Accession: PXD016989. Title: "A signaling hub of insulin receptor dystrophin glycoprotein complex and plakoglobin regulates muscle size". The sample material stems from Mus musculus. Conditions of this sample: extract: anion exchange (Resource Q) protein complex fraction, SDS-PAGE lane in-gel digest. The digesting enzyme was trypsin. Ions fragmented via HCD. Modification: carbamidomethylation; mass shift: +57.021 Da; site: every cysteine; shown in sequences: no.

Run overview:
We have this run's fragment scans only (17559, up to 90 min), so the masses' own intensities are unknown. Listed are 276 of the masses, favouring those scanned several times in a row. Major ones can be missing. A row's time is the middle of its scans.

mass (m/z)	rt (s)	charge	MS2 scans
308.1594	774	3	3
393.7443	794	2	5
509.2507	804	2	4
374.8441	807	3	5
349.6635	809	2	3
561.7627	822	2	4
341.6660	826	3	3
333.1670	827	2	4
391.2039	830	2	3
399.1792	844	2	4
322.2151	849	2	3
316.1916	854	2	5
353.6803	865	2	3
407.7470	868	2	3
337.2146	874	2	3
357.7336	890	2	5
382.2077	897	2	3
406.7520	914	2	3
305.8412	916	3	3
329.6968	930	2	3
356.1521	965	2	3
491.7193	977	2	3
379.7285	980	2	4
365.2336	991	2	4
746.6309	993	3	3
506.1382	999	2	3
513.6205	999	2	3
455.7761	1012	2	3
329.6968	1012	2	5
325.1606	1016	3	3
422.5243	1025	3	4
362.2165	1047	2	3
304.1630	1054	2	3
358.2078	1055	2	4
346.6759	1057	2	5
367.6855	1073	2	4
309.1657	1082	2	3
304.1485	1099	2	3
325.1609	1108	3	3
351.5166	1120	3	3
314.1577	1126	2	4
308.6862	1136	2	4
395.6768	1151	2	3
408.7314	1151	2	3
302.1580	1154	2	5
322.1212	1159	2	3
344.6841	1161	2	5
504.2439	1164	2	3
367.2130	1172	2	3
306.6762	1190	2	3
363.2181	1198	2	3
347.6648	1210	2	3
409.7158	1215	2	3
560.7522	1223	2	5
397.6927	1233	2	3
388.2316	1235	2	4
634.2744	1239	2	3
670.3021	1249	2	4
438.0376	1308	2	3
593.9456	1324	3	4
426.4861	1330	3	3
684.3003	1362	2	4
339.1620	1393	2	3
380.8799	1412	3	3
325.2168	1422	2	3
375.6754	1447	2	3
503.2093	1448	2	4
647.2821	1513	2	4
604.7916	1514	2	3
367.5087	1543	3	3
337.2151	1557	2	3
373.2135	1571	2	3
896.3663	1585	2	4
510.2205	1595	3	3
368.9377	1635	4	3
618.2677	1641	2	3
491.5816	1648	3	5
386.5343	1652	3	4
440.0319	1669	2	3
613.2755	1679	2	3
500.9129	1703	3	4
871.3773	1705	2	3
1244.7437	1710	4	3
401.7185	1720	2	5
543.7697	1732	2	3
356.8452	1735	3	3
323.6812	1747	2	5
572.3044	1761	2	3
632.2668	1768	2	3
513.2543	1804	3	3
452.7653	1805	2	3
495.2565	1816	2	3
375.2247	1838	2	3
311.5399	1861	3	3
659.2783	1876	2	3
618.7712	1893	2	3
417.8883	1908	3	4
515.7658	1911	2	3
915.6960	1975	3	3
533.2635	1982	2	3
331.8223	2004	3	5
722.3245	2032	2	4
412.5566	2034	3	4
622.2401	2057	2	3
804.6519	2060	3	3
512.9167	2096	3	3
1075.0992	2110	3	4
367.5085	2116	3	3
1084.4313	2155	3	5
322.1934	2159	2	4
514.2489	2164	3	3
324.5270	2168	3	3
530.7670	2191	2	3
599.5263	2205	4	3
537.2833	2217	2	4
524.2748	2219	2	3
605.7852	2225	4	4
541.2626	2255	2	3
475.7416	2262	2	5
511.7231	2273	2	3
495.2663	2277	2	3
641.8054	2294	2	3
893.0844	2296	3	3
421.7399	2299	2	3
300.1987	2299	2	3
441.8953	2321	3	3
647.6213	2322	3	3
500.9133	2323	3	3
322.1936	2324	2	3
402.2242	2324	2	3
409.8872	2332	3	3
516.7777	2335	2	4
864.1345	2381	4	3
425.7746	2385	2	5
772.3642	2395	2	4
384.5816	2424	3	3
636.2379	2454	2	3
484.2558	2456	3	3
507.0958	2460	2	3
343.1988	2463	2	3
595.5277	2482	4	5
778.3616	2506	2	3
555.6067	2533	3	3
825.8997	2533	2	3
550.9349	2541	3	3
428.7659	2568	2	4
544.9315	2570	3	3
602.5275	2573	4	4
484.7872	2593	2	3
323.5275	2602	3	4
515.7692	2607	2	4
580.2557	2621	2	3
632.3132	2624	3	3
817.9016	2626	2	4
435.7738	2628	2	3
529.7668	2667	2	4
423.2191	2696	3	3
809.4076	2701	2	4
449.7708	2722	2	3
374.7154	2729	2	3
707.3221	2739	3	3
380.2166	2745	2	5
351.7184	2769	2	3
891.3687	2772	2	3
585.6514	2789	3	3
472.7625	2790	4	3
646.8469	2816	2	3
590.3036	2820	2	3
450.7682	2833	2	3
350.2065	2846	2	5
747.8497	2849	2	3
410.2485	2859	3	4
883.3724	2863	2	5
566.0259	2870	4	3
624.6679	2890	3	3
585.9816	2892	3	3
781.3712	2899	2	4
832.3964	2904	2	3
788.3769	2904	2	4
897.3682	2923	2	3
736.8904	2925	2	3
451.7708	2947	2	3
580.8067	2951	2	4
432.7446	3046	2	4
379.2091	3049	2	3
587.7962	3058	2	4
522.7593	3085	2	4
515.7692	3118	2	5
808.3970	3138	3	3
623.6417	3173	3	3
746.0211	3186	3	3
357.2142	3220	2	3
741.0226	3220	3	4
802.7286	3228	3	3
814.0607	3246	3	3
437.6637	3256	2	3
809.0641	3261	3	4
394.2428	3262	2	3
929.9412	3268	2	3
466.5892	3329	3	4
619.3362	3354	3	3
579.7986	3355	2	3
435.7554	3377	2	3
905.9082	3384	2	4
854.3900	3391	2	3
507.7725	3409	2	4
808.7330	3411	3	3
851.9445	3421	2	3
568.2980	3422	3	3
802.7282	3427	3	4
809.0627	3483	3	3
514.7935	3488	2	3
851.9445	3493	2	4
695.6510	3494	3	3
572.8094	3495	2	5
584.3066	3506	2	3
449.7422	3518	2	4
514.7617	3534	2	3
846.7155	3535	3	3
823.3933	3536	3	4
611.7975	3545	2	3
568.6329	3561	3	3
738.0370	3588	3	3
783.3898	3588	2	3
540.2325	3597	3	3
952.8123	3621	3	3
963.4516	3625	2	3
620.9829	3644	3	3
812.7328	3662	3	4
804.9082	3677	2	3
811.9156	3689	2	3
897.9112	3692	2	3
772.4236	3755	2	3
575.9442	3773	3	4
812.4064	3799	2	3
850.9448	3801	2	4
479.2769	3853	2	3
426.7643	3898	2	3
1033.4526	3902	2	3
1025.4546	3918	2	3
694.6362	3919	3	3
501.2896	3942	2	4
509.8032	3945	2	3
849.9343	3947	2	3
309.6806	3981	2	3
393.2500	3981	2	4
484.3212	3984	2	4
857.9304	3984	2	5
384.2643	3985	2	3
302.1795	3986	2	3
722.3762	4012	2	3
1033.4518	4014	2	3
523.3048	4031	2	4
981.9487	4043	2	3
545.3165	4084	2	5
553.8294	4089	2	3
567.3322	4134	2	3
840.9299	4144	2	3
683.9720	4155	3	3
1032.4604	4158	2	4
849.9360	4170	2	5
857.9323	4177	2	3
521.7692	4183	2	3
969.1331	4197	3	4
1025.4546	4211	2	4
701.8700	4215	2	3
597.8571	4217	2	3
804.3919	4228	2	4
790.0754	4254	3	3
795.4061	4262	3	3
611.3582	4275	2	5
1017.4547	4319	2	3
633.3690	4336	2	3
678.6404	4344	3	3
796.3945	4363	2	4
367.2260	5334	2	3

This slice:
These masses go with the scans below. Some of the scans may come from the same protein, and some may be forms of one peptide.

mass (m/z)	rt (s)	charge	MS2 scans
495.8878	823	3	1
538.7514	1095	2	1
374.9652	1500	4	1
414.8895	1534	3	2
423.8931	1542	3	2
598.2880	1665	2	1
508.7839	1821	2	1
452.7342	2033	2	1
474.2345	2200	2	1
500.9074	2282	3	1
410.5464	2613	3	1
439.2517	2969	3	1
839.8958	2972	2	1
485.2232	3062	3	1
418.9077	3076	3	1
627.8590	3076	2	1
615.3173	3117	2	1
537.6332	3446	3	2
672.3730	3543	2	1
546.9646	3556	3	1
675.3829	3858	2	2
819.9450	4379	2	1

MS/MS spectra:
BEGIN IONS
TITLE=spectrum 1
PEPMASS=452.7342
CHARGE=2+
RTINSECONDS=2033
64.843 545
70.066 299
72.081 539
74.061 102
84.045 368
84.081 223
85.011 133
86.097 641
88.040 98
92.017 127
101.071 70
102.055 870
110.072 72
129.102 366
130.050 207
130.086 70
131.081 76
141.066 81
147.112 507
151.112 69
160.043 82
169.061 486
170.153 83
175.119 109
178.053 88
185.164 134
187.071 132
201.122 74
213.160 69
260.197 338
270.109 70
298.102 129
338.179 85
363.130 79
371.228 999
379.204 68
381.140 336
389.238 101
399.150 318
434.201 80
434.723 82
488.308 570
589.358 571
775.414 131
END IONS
Annotation: 147.112 -> y1 +K, 260.197 -> y2 +L, 389.238 -> y3 +T(fo), 488.308 -> y4 +V, 589.358 -> y5 +T, 775.414 -> y7 +GE, 187.071 -> b2 +EG, 129.102 -> y1-H2O, 130.086 -> y1-NH3, 371.228 -> y3-H2O, 379.204 -> y7-H2O++, 169.061 -> b2-H2O, 298.102 -> b3-H2O, 399.150 -> b4-H2O, 102.055 -> a1, 201.122 -> TV internal, 72.081 -> immonium V, 74.061 -> immonium T, 84.045 -> immonium E-H2O, 84.081 -> immonium K-NH3, 86.097 -> immonium L/I
Best match: EGETVT(fo)LK (very likely)
Protein: Myomesin 2 (Myom2, Q14BI5)

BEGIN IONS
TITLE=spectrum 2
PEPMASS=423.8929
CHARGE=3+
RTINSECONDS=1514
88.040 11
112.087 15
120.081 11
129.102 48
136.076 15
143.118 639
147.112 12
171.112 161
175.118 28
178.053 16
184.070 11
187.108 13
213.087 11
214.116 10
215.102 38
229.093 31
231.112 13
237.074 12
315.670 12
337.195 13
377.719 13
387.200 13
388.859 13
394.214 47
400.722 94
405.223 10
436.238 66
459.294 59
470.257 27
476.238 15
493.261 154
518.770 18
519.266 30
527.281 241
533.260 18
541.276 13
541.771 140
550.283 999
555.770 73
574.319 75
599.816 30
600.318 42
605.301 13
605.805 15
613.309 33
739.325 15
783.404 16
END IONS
Annotation: 175.118 -> y1 +R, 387.200 -> y3 +PS(fo), 315.670 -> y5++ +SR, 400.722 -> y7++ +GI, 436.238 -> y8++ +A, 493.261 -> y9++ +N, 550.283 -> y10++ +N, 599.816 -> y11++ +V, 171.112 -> b2 +AV, 613.309 -> y5-NH3, 783.404 -> y7-NH3, 541.276 -> y10-H2O++, 541.771 -> y10-NH3++, 143.118 -> a2, 213.087 -> PS(fo) internal, 214.116 -> VN internal, 229.093 -> NN internal, 112.087 -> immonium R-NH3, 600.318 -> y11++ iso1
Best match: AVNNAGISRPS(fo)R (likely) or AVNNAGIS(fo)RPSR (long shot)
Localization is not certain.
Protein: Myomesin 2 (Myom2, Q14BI5)

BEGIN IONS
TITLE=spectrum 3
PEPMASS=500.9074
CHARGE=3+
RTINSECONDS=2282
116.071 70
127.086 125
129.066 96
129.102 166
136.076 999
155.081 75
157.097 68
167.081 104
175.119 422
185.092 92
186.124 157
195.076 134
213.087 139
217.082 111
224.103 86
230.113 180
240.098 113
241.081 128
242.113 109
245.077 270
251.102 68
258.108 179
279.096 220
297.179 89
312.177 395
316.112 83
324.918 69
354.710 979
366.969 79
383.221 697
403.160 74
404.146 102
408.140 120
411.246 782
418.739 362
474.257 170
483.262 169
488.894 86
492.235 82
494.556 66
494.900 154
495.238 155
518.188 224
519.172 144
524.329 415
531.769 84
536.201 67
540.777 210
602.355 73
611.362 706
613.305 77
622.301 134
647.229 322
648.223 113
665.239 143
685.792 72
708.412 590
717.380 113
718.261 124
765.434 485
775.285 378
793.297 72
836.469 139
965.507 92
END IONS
Annotation: 175.119 -> y1 +R, 312.177 -> y2 +H, 411.246 -> y3 +V, 524.329 -> y4 +I, 611.362 -> y5 +S, 708.412 -> y6 +P, 354.710 -> y6++, 765.434 -> y7 +G, 383.221 -> y7++, 836.469 -> y8 +A, 418.739 -> y8++, 965.507 -> y9 +E, 483.262 -> y9++, 540.777 -> y10++ +D, 622.301 -> y11++ +Y, 258.108 -> b2 +QE, 536.201 -> b4 +YD, 665.239 -> b5 +E, 793.297 -> b7 +AG, 297.179 -> y5-H2O++, 474.257 -> y9-H2O++, 531.769 -> y10-H2O++, 613.305 -> y11-H2O++, 240.098 -> b2-H2O, 241.081 -> b2-NH3, 403.160 -> b3-H2O, 404.146 -> b3-NH3, 518.188 -> b4-H2O, 519.172 -> b4-NH3, 647.229 -> b5-H2O, 718.261 -> b6-H2O, 775.285 -> b7-H2O, 230.113 -> a2, 494.900 -> parent-H2O+++, 127.086 -> GP-CO internal, 129.066 -> AG internal, 155.081 -> GP internal, 157.097 -> PS-CO internal, 167.081 -> PS-H2O internal, 185.092 -> PS internal, 217.082 -> DE-CO internal, 224.103 -> GPS-H2O internal, 242.113 -> GPS internal, 245.077 -> DE internal, 251.102 -> YD-CO internal, 279.096 -> YD internal, 316.112 -> DEA internal, 408.140 -> EYD internal, 136.076 -> immonium Y, 495.238 -> parent-H2O+++ iso1
Best match: QEYDEAGPSIVHR (near certain)
Protein: Actin, alpha skeletal muscle (Acta1, P68134) (or a close relative)

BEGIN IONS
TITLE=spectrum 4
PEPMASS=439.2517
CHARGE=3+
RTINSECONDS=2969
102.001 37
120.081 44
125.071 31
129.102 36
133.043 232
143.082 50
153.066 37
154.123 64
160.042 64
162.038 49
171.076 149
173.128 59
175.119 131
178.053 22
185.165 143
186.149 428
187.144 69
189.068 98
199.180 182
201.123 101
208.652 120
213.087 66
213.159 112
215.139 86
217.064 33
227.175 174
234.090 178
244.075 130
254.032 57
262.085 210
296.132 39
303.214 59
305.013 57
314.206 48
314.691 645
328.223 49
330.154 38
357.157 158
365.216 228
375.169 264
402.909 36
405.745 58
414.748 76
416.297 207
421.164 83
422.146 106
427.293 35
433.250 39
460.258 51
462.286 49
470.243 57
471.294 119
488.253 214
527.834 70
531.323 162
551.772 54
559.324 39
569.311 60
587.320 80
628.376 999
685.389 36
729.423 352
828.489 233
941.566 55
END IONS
Annotation: 175.119 -> y1 +R, 303.214 -> y2 +K, 416.297 -> y3 +L, 208.652 -> y3++, 531.323 -> y4 +D, 628.376 -> y5 +P, 314.691 -> y5++, 729.423 -> y6 +T, 365.216 -> y6++, 828.489 -> y7 +V, 414.748 -> y7++, 941.566 -> y8 +L, 471.294 -> y8++, 527.834 -> y9++ +L, 262.085 -> b2 +CT, 375.169 -> b3 +L, 488.253 -> b4 +L, 587.320 -> b5 +V, 405.745 -> y7-H2O++, 462.286 -> y8-H2O++, 244.075 -> b2-H2O, 357.157 -> b3-H2O, 470.243 -> b4-H2O, 569.311 -> b5-H2O, 133.043 -> a1, 234.090 -> a2, 460.258 -> a4, 559.324 -> a5, 433.250 -> parent-H2O+++, 173.128 -> VT-CO internal, 185.165 -> LV-CO internal, 187.144 -> TL-CO internal, 199.180 -> LL-CO internal, 201.123 -> VT internal, 213.087 -> PD internal, 213.159 -> LV internal, 215.139 -> TL internal, 227.175 -> LL internal, 314.206 -> LVT internal, 328.223 -> TLL internal, 427.293 -> TLLV internal
Best match: CTLLVTPDLKR (near certain)
Protein: Myomesin 2 (Myom2, Q14BI5)

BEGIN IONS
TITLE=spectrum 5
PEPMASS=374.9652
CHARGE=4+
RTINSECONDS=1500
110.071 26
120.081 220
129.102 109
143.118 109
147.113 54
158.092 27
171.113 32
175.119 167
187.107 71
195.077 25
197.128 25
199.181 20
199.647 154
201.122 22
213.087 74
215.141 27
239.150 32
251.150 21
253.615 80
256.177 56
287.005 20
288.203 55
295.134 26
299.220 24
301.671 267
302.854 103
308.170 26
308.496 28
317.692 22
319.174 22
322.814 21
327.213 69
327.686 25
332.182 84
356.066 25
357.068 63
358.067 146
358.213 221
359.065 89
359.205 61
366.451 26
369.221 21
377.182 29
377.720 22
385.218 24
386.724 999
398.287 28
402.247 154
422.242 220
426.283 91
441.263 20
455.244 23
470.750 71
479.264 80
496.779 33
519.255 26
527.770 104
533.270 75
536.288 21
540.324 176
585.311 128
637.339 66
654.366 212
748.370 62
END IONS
Annotation: 175.119 -> y1 +R, 359.205 -> y3 +PS, 301.671 -> y5++ +SR, 358.213 -> y6++ +I, 386.724 -> y7++ +G, 422.242 -> y8++ +A, 479.264 -> y9++ +N, 536.288 -> y10++ +N, 256.177 -> b2 +VR, 327.213 -> b3 +A, 426.283 -> b4 +V, 540.324 -> b5 +N, 654.366 -> b6 +N, 327.686 -> b6++, 158.092 -> y1-NH3, 585.311 -> y5-NH3, 377.720 -> y7-H2O++, 470.750 -> y9-NH3++, 527.770 -> y10-NH3++, 239.150 -> b2-NH3, 120.081 -> b2-NH3++, 637.339 -> b6-NH3, 319.174 -> b6-NH3++, 299.220 -> a3, 398.287 -> a4, 143.118 -> AV-CO internal, 171.113 -> AV internal, 201.122 -> IS internal
Best match: VRAVNNAGISRPSR (near certain)
Protein: Myomesin 2 (Myom2, Q14BI5)

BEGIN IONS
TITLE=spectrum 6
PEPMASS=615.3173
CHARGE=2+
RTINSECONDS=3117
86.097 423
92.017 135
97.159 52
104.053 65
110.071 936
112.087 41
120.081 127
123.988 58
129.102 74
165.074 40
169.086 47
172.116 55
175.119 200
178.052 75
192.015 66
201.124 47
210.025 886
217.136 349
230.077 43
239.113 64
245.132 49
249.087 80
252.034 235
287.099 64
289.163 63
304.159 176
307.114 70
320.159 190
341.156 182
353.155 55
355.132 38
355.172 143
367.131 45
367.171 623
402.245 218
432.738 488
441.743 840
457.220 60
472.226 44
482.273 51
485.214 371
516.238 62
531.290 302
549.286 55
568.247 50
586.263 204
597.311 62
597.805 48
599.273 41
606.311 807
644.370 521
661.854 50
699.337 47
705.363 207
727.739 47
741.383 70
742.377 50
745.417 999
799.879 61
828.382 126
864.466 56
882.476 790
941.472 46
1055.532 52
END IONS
Annotation: 175.119 -> y1 +R, 289.163 -> y2 +N, 402.245 -> y3 +I, 531.290 -> y4 +E, 644.370 -> y5 +L, 745.417 -> y6 +T, 882.476 -> y7 +H, 441.743 -> y7++, 249.087 -> b2 +(fo)-YG, 485.214 -> b4 +VH, 586.263 -> b5 +T, 699.337 -> b6 +L, 828.382 -> b7 +E, 941.472 -> b8 +I, 1055.532 -> b9 +N, 864.466 -> y7-H2O, 432.738 -> y7-H2O++, 482.273 -> y8-H2O++, 568.247 -> b5-H2O, 320.159 -> a3, 457.220 -> a4, 606.311 -> parent-H2O++, 239.113 -> HT internal, 86.097 -> immonium L/I, 110.071 -> immonium H, 112.087 -> immonium R-NH3
Best match: (fo)-YGVHTLEINR (likely)
Protein: Myomesin 2 (Myom2, Q14BI5), if the peptide is right

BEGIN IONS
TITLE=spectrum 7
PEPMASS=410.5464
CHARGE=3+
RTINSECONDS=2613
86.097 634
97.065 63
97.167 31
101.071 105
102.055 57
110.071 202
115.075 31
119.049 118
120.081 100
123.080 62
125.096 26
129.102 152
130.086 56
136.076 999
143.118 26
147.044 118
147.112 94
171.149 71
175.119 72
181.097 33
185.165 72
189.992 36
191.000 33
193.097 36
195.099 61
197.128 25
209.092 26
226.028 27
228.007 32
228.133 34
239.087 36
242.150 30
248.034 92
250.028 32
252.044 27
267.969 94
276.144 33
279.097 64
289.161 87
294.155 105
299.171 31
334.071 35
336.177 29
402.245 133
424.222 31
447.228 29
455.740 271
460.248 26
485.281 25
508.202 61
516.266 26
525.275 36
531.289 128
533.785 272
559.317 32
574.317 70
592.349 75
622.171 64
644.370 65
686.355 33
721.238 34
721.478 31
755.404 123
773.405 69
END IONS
Annotation: 175.119 -> y1 +R, 289.161 -> y2 +N, 402.245 -> y3 +I, 531.289 -> y4 +E, 644.370 -> y5 +L, 773.405 -> y6 +T(fo), 455.740 -> y7++ +H, 533.785 -> y9++ +GV, 755.404 -> y6-H2O, 447.228 -> y7-NH3++, 525.275 -> y9-NH3++, 193.097 -> a2, 228.133 -> IN internal, 294.155 -> GVH internal, 86.097 -> immonium L/I, 102.055 -> immonium E, 110.071 -> immonium H, 136.076 -> immonium Y
Best match: YGVHT(fo)LEINR (very likely)
Protein: Myomesin 2 (Myom2, Q14BI5)

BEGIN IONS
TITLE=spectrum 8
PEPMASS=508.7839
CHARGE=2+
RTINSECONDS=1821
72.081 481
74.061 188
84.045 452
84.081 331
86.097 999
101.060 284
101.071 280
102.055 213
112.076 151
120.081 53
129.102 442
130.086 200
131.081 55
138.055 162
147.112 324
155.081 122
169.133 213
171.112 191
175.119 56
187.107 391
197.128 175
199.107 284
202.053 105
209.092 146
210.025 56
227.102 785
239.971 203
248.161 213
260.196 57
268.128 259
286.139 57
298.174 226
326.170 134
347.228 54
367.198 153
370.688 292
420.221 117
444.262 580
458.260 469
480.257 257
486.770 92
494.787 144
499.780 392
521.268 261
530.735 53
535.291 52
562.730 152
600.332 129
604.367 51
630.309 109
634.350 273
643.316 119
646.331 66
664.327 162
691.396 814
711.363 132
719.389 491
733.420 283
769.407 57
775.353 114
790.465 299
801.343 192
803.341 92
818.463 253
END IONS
Annotation: no ion series assigned
Best match: unidentified

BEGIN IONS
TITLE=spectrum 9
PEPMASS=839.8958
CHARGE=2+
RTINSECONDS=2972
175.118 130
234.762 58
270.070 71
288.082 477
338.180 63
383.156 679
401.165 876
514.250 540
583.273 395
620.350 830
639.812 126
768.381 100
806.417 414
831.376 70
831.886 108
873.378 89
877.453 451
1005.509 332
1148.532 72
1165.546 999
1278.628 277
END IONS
Annotation: 175.118 -> y1 +R, 338.180 -> y2 +Y, 620.350 -> y5 +PGK, 806.417 -> y7 +GE, 877.453 -> y8 +A, 1005.509 -> y9 +Q, 1165.546 -> y10 +C, 583.273 -> y10++, 1278.628 -> y11 +I, 639.812 -> y11++, 768.381 -> y14++ +GSL, 288.082 -> b3 +(fo)-DGS, 401.165 -> b4 +L, 514.250 -> b5 +I, 873.378 -> b8 +CQA, 1148.532 -> y10-NH3, 270.070 -> b3-H2O, 383.156 -> b4-H2O, 831.376 -> parent-NH3++
Best match: (fo)-DGSLICQAGEPGKYR (very likely)
Protein: Myomesin 2 (Myom2, Q14BI5)

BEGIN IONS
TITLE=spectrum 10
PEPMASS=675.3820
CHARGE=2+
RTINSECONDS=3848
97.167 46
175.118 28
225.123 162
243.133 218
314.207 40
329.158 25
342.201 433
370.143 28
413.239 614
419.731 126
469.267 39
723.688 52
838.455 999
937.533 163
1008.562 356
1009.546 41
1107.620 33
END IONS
Annotation: 175.118 -> y1 +R, 838.455 -> y6, 419.731 -> y6++, 937.533 -> y7 +V, 469.267 -> y7++, 1008.562 -> y8 +A, 1107.620 -> y9 +V, 243.133 -> b2 +(ac)-SL, 342.201 -> b3 +V, 413.239 -> b4 +A, 225.123 -> b2-H2O, 314.207 -> a3
Best match: (ac)-SLVAVPFYQKR (near certain)
Protein: Myomesin 2 (Myom2, Q14BI5)

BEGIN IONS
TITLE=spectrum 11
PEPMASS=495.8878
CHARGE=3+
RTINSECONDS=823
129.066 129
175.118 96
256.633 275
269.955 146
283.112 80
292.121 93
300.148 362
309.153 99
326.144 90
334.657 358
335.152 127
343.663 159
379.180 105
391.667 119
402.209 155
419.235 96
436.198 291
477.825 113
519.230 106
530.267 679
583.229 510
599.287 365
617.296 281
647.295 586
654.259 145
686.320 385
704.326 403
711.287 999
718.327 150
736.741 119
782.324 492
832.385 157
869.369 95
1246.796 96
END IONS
Annotation: 175.118 -> y1 +R, 335.152 -> y2 +C, 436.198 -> y3 +T, 583.229 -> y4 +M(ox), 292.121 -> y4++, 654.259 -> y5 +A, 711.287 -> y6 +G, 782.324 -> y7 +A, 391.667 -> y7++, 869.369 -> y8 +S, 402.209 -> b4, 530.267 -> b5 +Q, 617.296 -> b6 +S, 309.153 -> b6++, 704.326 -> b7 +S, 832.385 -> b9 +AG, 519.230 -> y4-CH4SO, 283.112 -> y4-H2O++, 647.295 -> y6-CH4SO, 718.327 -> y7-CH4SO, 256.633 -> b5-H2O++, 599.287 -> b6-H2O, 300.148 -> b6-H2O++, 686.320 -> b7-H2O, 343.663 -> b7-H2O++, 379.180 -> b8-H2O++, 129.066 -> AG internal
Best match: RASSQSSAGAM(ox)TCR (near certain)
Protein: Myomesin 2 (Myom2, Q14BI5)

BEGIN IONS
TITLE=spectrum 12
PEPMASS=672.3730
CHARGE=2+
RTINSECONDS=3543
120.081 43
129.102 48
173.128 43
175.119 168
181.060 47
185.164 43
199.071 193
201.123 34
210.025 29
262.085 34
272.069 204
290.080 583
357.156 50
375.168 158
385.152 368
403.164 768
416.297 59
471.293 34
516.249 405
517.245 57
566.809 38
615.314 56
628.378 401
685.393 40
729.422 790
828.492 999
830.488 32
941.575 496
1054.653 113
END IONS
Compared with scan 4, the neutral mass is about 28.00 Da heavier. Shared peaks include scan 4's y1, y3, y5, y6, y7, y8 and y8++. Shifted by that mass: that scan's b2 to 290.080, b3 to 403.164, b4 to 516.249, b5 to 615.314.
Annotation: 175.119 -> y1 +R, 416.297 -> y3 +LK, 628.378 -> y5 +PD, 729.422 -> y6 +T, 828.492 -> y7 +V, 941.575 -> y8 +L, 471.293 -> y8++, 1054.653 -> y9 +L, 290.080 -> b2 +(fo)-CT, 403.164 -> b3 +L, 516.249 -> b4 +L, 615.314 -> b5 +V, 272.069 -> b2-H2O, 385.152 -> b3-H2O, 262.085 -> a2, 375.168 -> a3, 173.128 -> VT-CO internal, 201.123 -> VT internal
Best match: (fo)-CTLLVTPDLKR (likely) or CT(fo)LLVTPDLKR (long shot)
Localization is not certain.
Protein: Myomesin 2 (Myom2, Q14BI5)

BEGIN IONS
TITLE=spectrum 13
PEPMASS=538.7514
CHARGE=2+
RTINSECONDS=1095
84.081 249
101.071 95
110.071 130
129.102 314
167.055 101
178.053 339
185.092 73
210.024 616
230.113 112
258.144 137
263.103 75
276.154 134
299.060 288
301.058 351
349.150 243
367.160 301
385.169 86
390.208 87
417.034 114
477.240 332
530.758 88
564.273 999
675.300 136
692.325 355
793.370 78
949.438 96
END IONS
Annotation: 390.208 -> y3 +SQR, 477.240 -> y4 +S, 564.273 -> y5 +S, 692.325 -> y6 +Q, 793.370 -> y7 +T, 385.169 -> b4, 675.300 -> y6-NH3, 367.160 -> b4-H2O, 230.113 -> TQ internal, 101.071 -> immonium Q
Best match: (pyro)-QATTQSSSQR (near certain)
Protein: Myomesin 2 (Myom2, Q14BI5)

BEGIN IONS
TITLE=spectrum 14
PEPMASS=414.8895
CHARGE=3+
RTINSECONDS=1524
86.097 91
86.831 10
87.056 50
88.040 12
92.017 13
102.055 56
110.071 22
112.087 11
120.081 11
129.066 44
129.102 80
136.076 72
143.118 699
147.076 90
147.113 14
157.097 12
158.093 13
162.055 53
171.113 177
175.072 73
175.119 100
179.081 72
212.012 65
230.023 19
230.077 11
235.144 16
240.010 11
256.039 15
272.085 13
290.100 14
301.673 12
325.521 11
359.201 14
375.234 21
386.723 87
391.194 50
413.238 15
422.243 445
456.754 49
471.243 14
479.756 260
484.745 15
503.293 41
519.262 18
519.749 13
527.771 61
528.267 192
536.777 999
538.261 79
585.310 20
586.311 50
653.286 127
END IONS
Against scan 5, this peptide measures about 254.19 Da lighter. Recurring here: that scan's y1, y3, y5++, y7++ and y8++.
Annotation: 175.119 -> y1 +R, 359.201 -> y3 +PS, 301.673 -> y5++ +SR, 386.723 -> y7++ +GI, 422.243 -> y8++ +A, 479.756 -> y9++ +N(deam), 536.777 -> y10++ +N, 586.311 -> y11++ +V, 171.113 -> b2 +AV, 158.093 -> y1-NH3, 585.310 -> y5-NH3, 413.238 -> y8-H2O++, 471.243 -> y9-NH3++, 527.771 -> y10-H2O++, 528.267 -> y10-NH3++, 143.118 -> a2, 129.066 -> AG internal, 230.077 -> NN(deam) internal, 86.097 -> immonium L/I, 87.056 -> immonium N, 112.087 -> immonium R-NH3
Best match: AVNN(deam)AGISRPSR (near certain)
Protein: Myomesin 2 (Myom2, Q14BI5)

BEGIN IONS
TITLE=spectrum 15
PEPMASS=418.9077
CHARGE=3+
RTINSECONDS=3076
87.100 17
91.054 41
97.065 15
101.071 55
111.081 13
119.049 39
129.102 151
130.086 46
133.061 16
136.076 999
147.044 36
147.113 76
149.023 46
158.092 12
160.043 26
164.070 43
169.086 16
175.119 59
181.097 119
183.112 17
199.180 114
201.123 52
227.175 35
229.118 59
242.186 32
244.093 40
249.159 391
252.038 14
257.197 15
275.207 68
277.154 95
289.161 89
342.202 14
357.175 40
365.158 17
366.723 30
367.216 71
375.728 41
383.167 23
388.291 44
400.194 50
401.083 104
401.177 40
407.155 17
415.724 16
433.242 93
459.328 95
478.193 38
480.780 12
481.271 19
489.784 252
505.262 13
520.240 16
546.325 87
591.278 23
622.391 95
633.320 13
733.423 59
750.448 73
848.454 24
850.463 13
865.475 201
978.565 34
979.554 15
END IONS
Annotation: 147.113 -> y1 +K, 275.207 -> y2 +K, 388.291 -> y3 +L, 459.328 -> y4 +A, 622.391 -> y5 +Y, 750.448 -> y6 +Q, 375.728 -> y6++, 865.475 -> y7 +D, 433.242 -> y7++, 289.161 -> y7+++, 978.565 -> y8 +L, 489.784 -> y8++, 546.325 -> y9++ +L, 277.154 -> b2 +YL, 505.262 -> b4 +LD, 633.320 -> b5 +Q, 129.102 -> y1-H2O, 130.086 -> y1-NH3, 257.197 -> y2-H2O, 733.423 -> y6-NH3, 367.216 -> y6-NH3++, 848.454 -> y7-NH3, 480.780 -> y8-H2O++, 481.271 -> y8-NH3++, 249.159 -> a2, 199.180 -> LL-CO internal, 201.123 -> LD-CO internal, 227.175 -> LL internal, 229.118 -> LD internal, 242.186 -> LK internal, 244.093 -> DQ internal, 342.202 -> LLD internal, 357.175 -> LDQ internal, 407.155 -> DQY internal, 478.193 -> DQYA internal, 520.240 -> LDQY internal, 101.071 -> immonium Q, 136.076 -> immonium Y
Best match: YLLDQYALKK (near certain)
Protein: Myomesin 2 (Myom2, Q14BI5)

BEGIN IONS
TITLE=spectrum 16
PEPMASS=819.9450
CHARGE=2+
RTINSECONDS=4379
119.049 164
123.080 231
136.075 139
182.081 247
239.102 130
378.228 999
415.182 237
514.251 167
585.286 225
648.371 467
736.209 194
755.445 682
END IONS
Annotation: 755.445 -> y6, 648.371 -> y12++, 415.182 -> b4, 514.251 -> b5 +V, 585.286 -> b6 +A
Best match: (fo)-ISDAVAALDPVDLRR (long shot) or IS(fo)DAVAALDPVDLRR (long shot)
Localization is not certain.
Protein: Myomesin 2 (Myom2, Q14BI5), if the peptide is right

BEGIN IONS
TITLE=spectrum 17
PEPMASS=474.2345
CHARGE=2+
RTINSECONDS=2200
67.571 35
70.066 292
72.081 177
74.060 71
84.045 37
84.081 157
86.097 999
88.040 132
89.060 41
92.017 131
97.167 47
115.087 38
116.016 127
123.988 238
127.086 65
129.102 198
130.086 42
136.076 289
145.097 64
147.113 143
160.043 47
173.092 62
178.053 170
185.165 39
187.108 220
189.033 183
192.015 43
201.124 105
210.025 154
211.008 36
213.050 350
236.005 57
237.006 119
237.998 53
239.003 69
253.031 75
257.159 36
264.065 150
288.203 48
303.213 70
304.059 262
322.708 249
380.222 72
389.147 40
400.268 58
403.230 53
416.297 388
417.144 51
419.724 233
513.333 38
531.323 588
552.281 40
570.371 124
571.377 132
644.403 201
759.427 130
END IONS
Annotation: 147.113 -> y1 +K, 303.213 -> y2 +R, 416.297 -> y3 +I, 531.323 -> y4 +D, 644.403 -> y5 +I, 322.708 -> y5++, 380.222 -> y6++ +D, 189.033 -> b1 +(fo)-C, 304.059 -> b2 +D, 417.144 -> b3 +I, 129.102 -> y1-H2O, 130.086 -> y1-NH3, 257.159 -> y4-H2O++, 389.147 -> a3, 84.081 -> immonium K-NH3, 86.097 -> immonium L/I, 88.040 -> immonium D
Best match: (fo)-CDIDIRK (very likely)
Protein: Actin, alpha skeletal muscle (Acta1, P68134) (or a close relative)

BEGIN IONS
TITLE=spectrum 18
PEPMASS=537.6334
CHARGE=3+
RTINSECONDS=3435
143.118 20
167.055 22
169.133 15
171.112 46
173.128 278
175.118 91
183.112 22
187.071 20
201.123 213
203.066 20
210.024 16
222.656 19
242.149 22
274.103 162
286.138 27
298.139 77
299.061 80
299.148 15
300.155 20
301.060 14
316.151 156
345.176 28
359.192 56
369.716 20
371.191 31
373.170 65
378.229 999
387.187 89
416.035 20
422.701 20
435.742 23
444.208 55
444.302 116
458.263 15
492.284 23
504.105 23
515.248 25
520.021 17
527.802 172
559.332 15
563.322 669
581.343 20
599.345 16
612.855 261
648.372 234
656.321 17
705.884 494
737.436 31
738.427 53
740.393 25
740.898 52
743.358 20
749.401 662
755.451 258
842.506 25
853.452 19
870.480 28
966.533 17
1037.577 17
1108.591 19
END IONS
Annotation: 175.118 -> y1 +R, 444.302 -> y3 +LR, 222.656 -> y3++, 559.332 -> y4 +D, 755.451 -> y6 +PV, 378.229 -> y6++, 870.480 -> y7 +D, 435.742 -> y7++, 492.284 -> y8++ +L, 527.802 -> y9++ +A, 563.322 -> y10++ +A, 612.855 -> y11++ +V, 648.372 -> y12++ +A, 705.884 -> y13++ +D, 749.401 -> y14++ +S, 201.123 -> b2 +IS, 316.151 -> b3 +D, 387.187 -> b4 +A, 737.436 -> y6-H2O, 738.427 -> y6-NH3, 369.716 -> y6-NH3++, 853.452 -> y7-NH3, 966.533 -> y8-NH3, 1037.577 -> y9-NH3, 740.393 -> y14-H2O++, 740.898 -> y14-NH3++, 183.112 -> b2-H2O, 298.139 -> b3-H2O, 173.128 -> a2, 359.192 -> a4, 143.118 -> AV-CO internal, 171.112 -> AV internal, 187.071 -> DA internal, 203.066 -> SD internal, 242.149 -> AVA internal, 274.103 -> SDA internal, 286.138 -> DAV internal, 300.155 -> ALD internal, 371.191 -> AALD internal, 373.170 -> SDAV internal, 581.343 -> PVDLR internal
Best match: ISDAVAALDPVDLRR (near certain)
Protein: Myomesin 2 (Myom2, Q14BI5)

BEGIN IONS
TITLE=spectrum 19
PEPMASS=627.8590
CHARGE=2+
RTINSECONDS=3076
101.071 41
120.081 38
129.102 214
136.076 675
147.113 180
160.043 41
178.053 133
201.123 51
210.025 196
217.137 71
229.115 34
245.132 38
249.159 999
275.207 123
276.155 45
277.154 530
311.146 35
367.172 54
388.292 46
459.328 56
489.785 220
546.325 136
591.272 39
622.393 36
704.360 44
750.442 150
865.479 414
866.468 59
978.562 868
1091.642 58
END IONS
The same neutral mass as scan 15, at another charge and at about the same time. Shared peaks include that scan's y2, y3, y4, y5, y7, y8, y8++ and y9++.
Annotation: 147.113 -> y1 +K, 275.207 -> y2 +K, 388.292 -> y3 +L, 459.328 -> y4 +A, 622.393 -> y5 +Y, 865.479 -> y7 +DQ, 978.562 -> y8 +L, 489.785 -> y8++, 1091.642 -> y9 +L, 546.325 -> y9++, 277.154 -> b2 +YL, 129.102 -> y1-H2O, 249.159 -> a2, 101.071 -> immonium Q, 136.076 -> immonium Y
Best match: YLLDQYALKK (near certain)
Protein: Myomesin 2 (Myom2, Q14BI5)

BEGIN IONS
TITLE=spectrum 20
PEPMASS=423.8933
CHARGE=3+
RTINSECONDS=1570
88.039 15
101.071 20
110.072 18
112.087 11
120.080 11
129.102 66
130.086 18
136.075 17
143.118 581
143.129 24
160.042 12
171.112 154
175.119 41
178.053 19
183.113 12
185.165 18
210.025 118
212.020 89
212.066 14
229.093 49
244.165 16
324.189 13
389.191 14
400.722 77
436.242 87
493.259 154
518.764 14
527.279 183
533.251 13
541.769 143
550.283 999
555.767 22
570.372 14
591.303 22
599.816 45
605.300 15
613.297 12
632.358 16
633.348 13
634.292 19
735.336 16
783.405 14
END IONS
Annotation: 175.119 -> y1 +R, 400.722 -> y7++, 436.242 -> y8++ +A, 493.259 -> y9++ +N, 550.283 -> y10++ +N, 599.816 -> y11++ +V, 171.112 -> b2 +AV, 613.297 -> y5-NH3, 783.405 -> y7-NH3, 541.769 -> y10-NH3++, 591.303 -> y11-NH3++, 143.118 -> a2, 229.093 -> NN internal, 112.087 -> immonium R-NH3
Best match: AVNNAGIS(fo)RPSR (toss-up) or AVNNAGISRPS(fo)R (toss-up)
Localization is not certain.
Protein: Myomesin 2 (Myom2, Q14BI5)

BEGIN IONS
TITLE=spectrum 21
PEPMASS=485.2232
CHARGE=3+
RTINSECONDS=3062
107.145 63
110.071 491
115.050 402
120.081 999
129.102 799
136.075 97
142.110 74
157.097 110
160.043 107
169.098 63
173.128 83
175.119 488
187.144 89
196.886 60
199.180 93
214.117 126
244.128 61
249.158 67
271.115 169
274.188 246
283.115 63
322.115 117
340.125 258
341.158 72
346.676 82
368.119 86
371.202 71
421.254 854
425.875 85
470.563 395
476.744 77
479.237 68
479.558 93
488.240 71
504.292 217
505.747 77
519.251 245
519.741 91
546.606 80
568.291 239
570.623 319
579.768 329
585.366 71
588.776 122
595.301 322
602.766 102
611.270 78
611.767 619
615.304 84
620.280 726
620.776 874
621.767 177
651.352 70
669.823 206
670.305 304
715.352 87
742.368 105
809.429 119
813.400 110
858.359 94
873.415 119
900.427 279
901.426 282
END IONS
Annotation: 175.119 -> y1 +R, 274.188 -> y2 +V, 421.254 -> y3 +F, 568.291 -> y4 +M(ox), 715.352 -> y5 +F, 901.426 -> y7 +S(fo)A, 519.741 -> y8++ +H, 620.776 -> y10++ +SD, 670.305 -> y11++ +V, 115.050 -> b2 +GG, 214.117 -> b3 +V, 504.292 -> y4-CH4SO, 588.776 -> y10-CH4SO++, 611.767 -> y10-H2O++, 129.102 -> GV-CO internal, 157.097 -> GV internal, 244.128 -> GVS internal, 322.115 -> SDH-H2O internal, 340.125 -> SDH internal, 368.119 -> DHS(fo) internal, 110.071 -> immonium H, 120.081 -> immonium F
Best match: GGVSDHS(fo)AFM(ox)FVR (likely) or GGVS(fo)DHSAFM(ox)FVR (long shot)
Localization is not certain.
Protein: Myomesin 2 (Myom2, Q14BI5)

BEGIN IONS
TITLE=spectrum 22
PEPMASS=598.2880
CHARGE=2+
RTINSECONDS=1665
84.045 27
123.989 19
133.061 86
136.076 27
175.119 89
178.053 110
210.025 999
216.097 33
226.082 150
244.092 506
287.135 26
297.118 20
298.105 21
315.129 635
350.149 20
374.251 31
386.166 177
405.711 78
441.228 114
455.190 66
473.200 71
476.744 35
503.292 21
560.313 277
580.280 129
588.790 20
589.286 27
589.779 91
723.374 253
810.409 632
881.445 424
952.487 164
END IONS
Annotation: 175.119 -> y1 +R, 374.251 -> y3 +AK, 503.292 -> y4 +E, 560.313 -> y5 +G, 723.374 -> y6 +Y, 810.409 -> y7 +S, 405.711 -> y7++, 881.445 -> y8 +A, 441.228 -> y8++, 952.487 -> y9 +A, 476.744 -> y9++, 244.092 -> b2 +(fo)-SQ, 315.129 -> b3 +A, 386.166 -> b4 +A, 473.200 -> b5 +S, 226.082 -> b2-H2O, 297.118 -> b3-H2O, 298.105 -> b3-NH3, 455.190 -> b5-H2O, 216.097 -> a2, 287.135 -> a3, 589.286 -> parent-H2O++, 589.779 -> parent-NH3++, 84.045 -> immonium E-H2O, 136.076 -> immonium Y
Best match: (fo)-SQAASYGEAKR (very likely) or S(fo)QAASYGEAKR (long shot)
Localization is not certain.
Protein: Myomesin 2 (Myom2, Q14BI5)

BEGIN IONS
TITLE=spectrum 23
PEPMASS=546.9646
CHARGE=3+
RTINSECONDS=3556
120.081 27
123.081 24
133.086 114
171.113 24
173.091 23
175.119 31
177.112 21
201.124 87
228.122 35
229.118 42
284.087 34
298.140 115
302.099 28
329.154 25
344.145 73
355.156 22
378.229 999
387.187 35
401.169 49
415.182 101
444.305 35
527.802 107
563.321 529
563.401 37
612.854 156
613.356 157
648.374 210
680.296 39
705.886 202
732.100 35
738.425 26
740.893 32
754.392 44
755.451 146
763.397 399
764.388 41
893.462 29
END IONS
Against scan 18, the neutral mass is about 27.99 Da heavier. Shared peaks include scan 18's y3, y6, y6++, y9++, y10++, y11++, y12++ and y13++. Moved by the same mass, divided by the ion's charge: that scan's b2 to 229.118, b3 to 344.145, b4 to 415.182, y14++ to 763.397.
Annotation: 175.119 -> y1 +R, 444.305 -> y3 +LR, 755.451 -> y6 +PVD, 378.229 -> y6++, 527.802 -> y9++ +ALD, 563.321 -> y10++ +A, 612.854 -> y11++ +V, 648.374 -> y12++ +A, 705.886 -> y13++ +D, 763.397 -> y14++ +S(fo), 229.118 -> b2 +IS(fo), 344.145 -> b3 +D, 415.182 -> b4 +A, 738.425 -> y6-NH3, 754.392 -> y14-H2O++, 201.124 -> a2, 387.187 -> a4, 171.113 -> AV internal, 284.087 -> S(fo)DA-H2O internal, 302.099 -> S(fo)DA internal, 401.169 -> S(fo)DAV internal, 613.356 -> y11++ iso1
Best match: IS(fo)DAVAALDPVDLRR (very likely)
Protein: Myomesin 2 (Myom2, Q14BI5)

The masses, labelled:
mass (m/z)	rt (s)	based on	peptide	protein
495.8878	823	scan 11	RASSQSSAGAM(ox)TCR	Myom2
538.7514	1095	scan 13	(pyro)-QATTQSSSQR	Myom2
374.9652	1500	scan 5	VRAVNNAGISRPSR	Myom2
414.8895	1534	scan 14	AVNN(deam)AGISRPSR	Myom2
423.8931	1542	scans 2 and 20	AVNNAGISRPS(fo)R (site uncertain)	Myom2
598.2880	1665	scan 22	(fo)-SQAASYGEAKR (site uncertain)	Myom2
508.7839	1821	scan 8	not assigned	-
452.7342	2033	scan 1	EGETVT(fo)LK	Myom2
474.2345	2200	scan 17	(fo)-CDIDIRK	Acta1 (or a close relative)
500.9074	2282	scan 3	QEYDEAGPSIVHR	Acta1 (or a close relative)
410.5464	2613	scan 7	YGVHT(fo)LEINR	Myom2
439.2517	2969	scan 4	CTLLVTPDLKR	Myom2
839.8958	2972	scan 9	(fo)-DGSLICQAGEPGKYR	Myom2
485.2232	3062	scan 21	GGVSDHS(fo)AFM(ox)FVR (site uncertain)	Myom2
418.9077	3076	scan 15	YLLDQYALKK	Myom2
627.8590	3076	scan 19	YLLDQYALKK	Myom2
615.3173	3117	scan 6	(fo)-YGVHTLEINR (uncertain)	Myom2, if the peptide is right
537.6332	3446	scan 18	ISDAVAALDPVDLRR	Myom2
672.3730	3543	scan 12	(fo)-CTLLVTPDLKR (site uncertain)	Myom2
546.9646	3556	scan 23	IS(fo)DAVAALDPVDLRR	Myom2
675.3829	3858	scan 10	(ac)-SLVAVPFYQKR	Myom2
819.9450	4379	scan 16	(fo)-ISDAVAALDPVDLRR (only a guess)	Myom2, if the peptide is right

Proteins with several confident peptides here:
- Scans 1, 2, 4, 5, 7, 9, 10, 11, 12, 13, 14, 15, 18, 19, 20, 21, 22 and 23: 13 peptides of Myomesin 2 (Myom2, Q14BI5). These scans cover residues 2-12, 27-46, 56-69, 91-101, 190-204, 209-218, 291-309, 361-373 and 457-485 of its 1463 residues. Scans 6 and 16 may belong here too.
- Scans 3 and 17: 2 peptides of Actin, alpha skeletal muscle (Acta1, P68134). These scans cover residues 287-293 and 362-374 of its 377 residues. Each could also come from a close relative.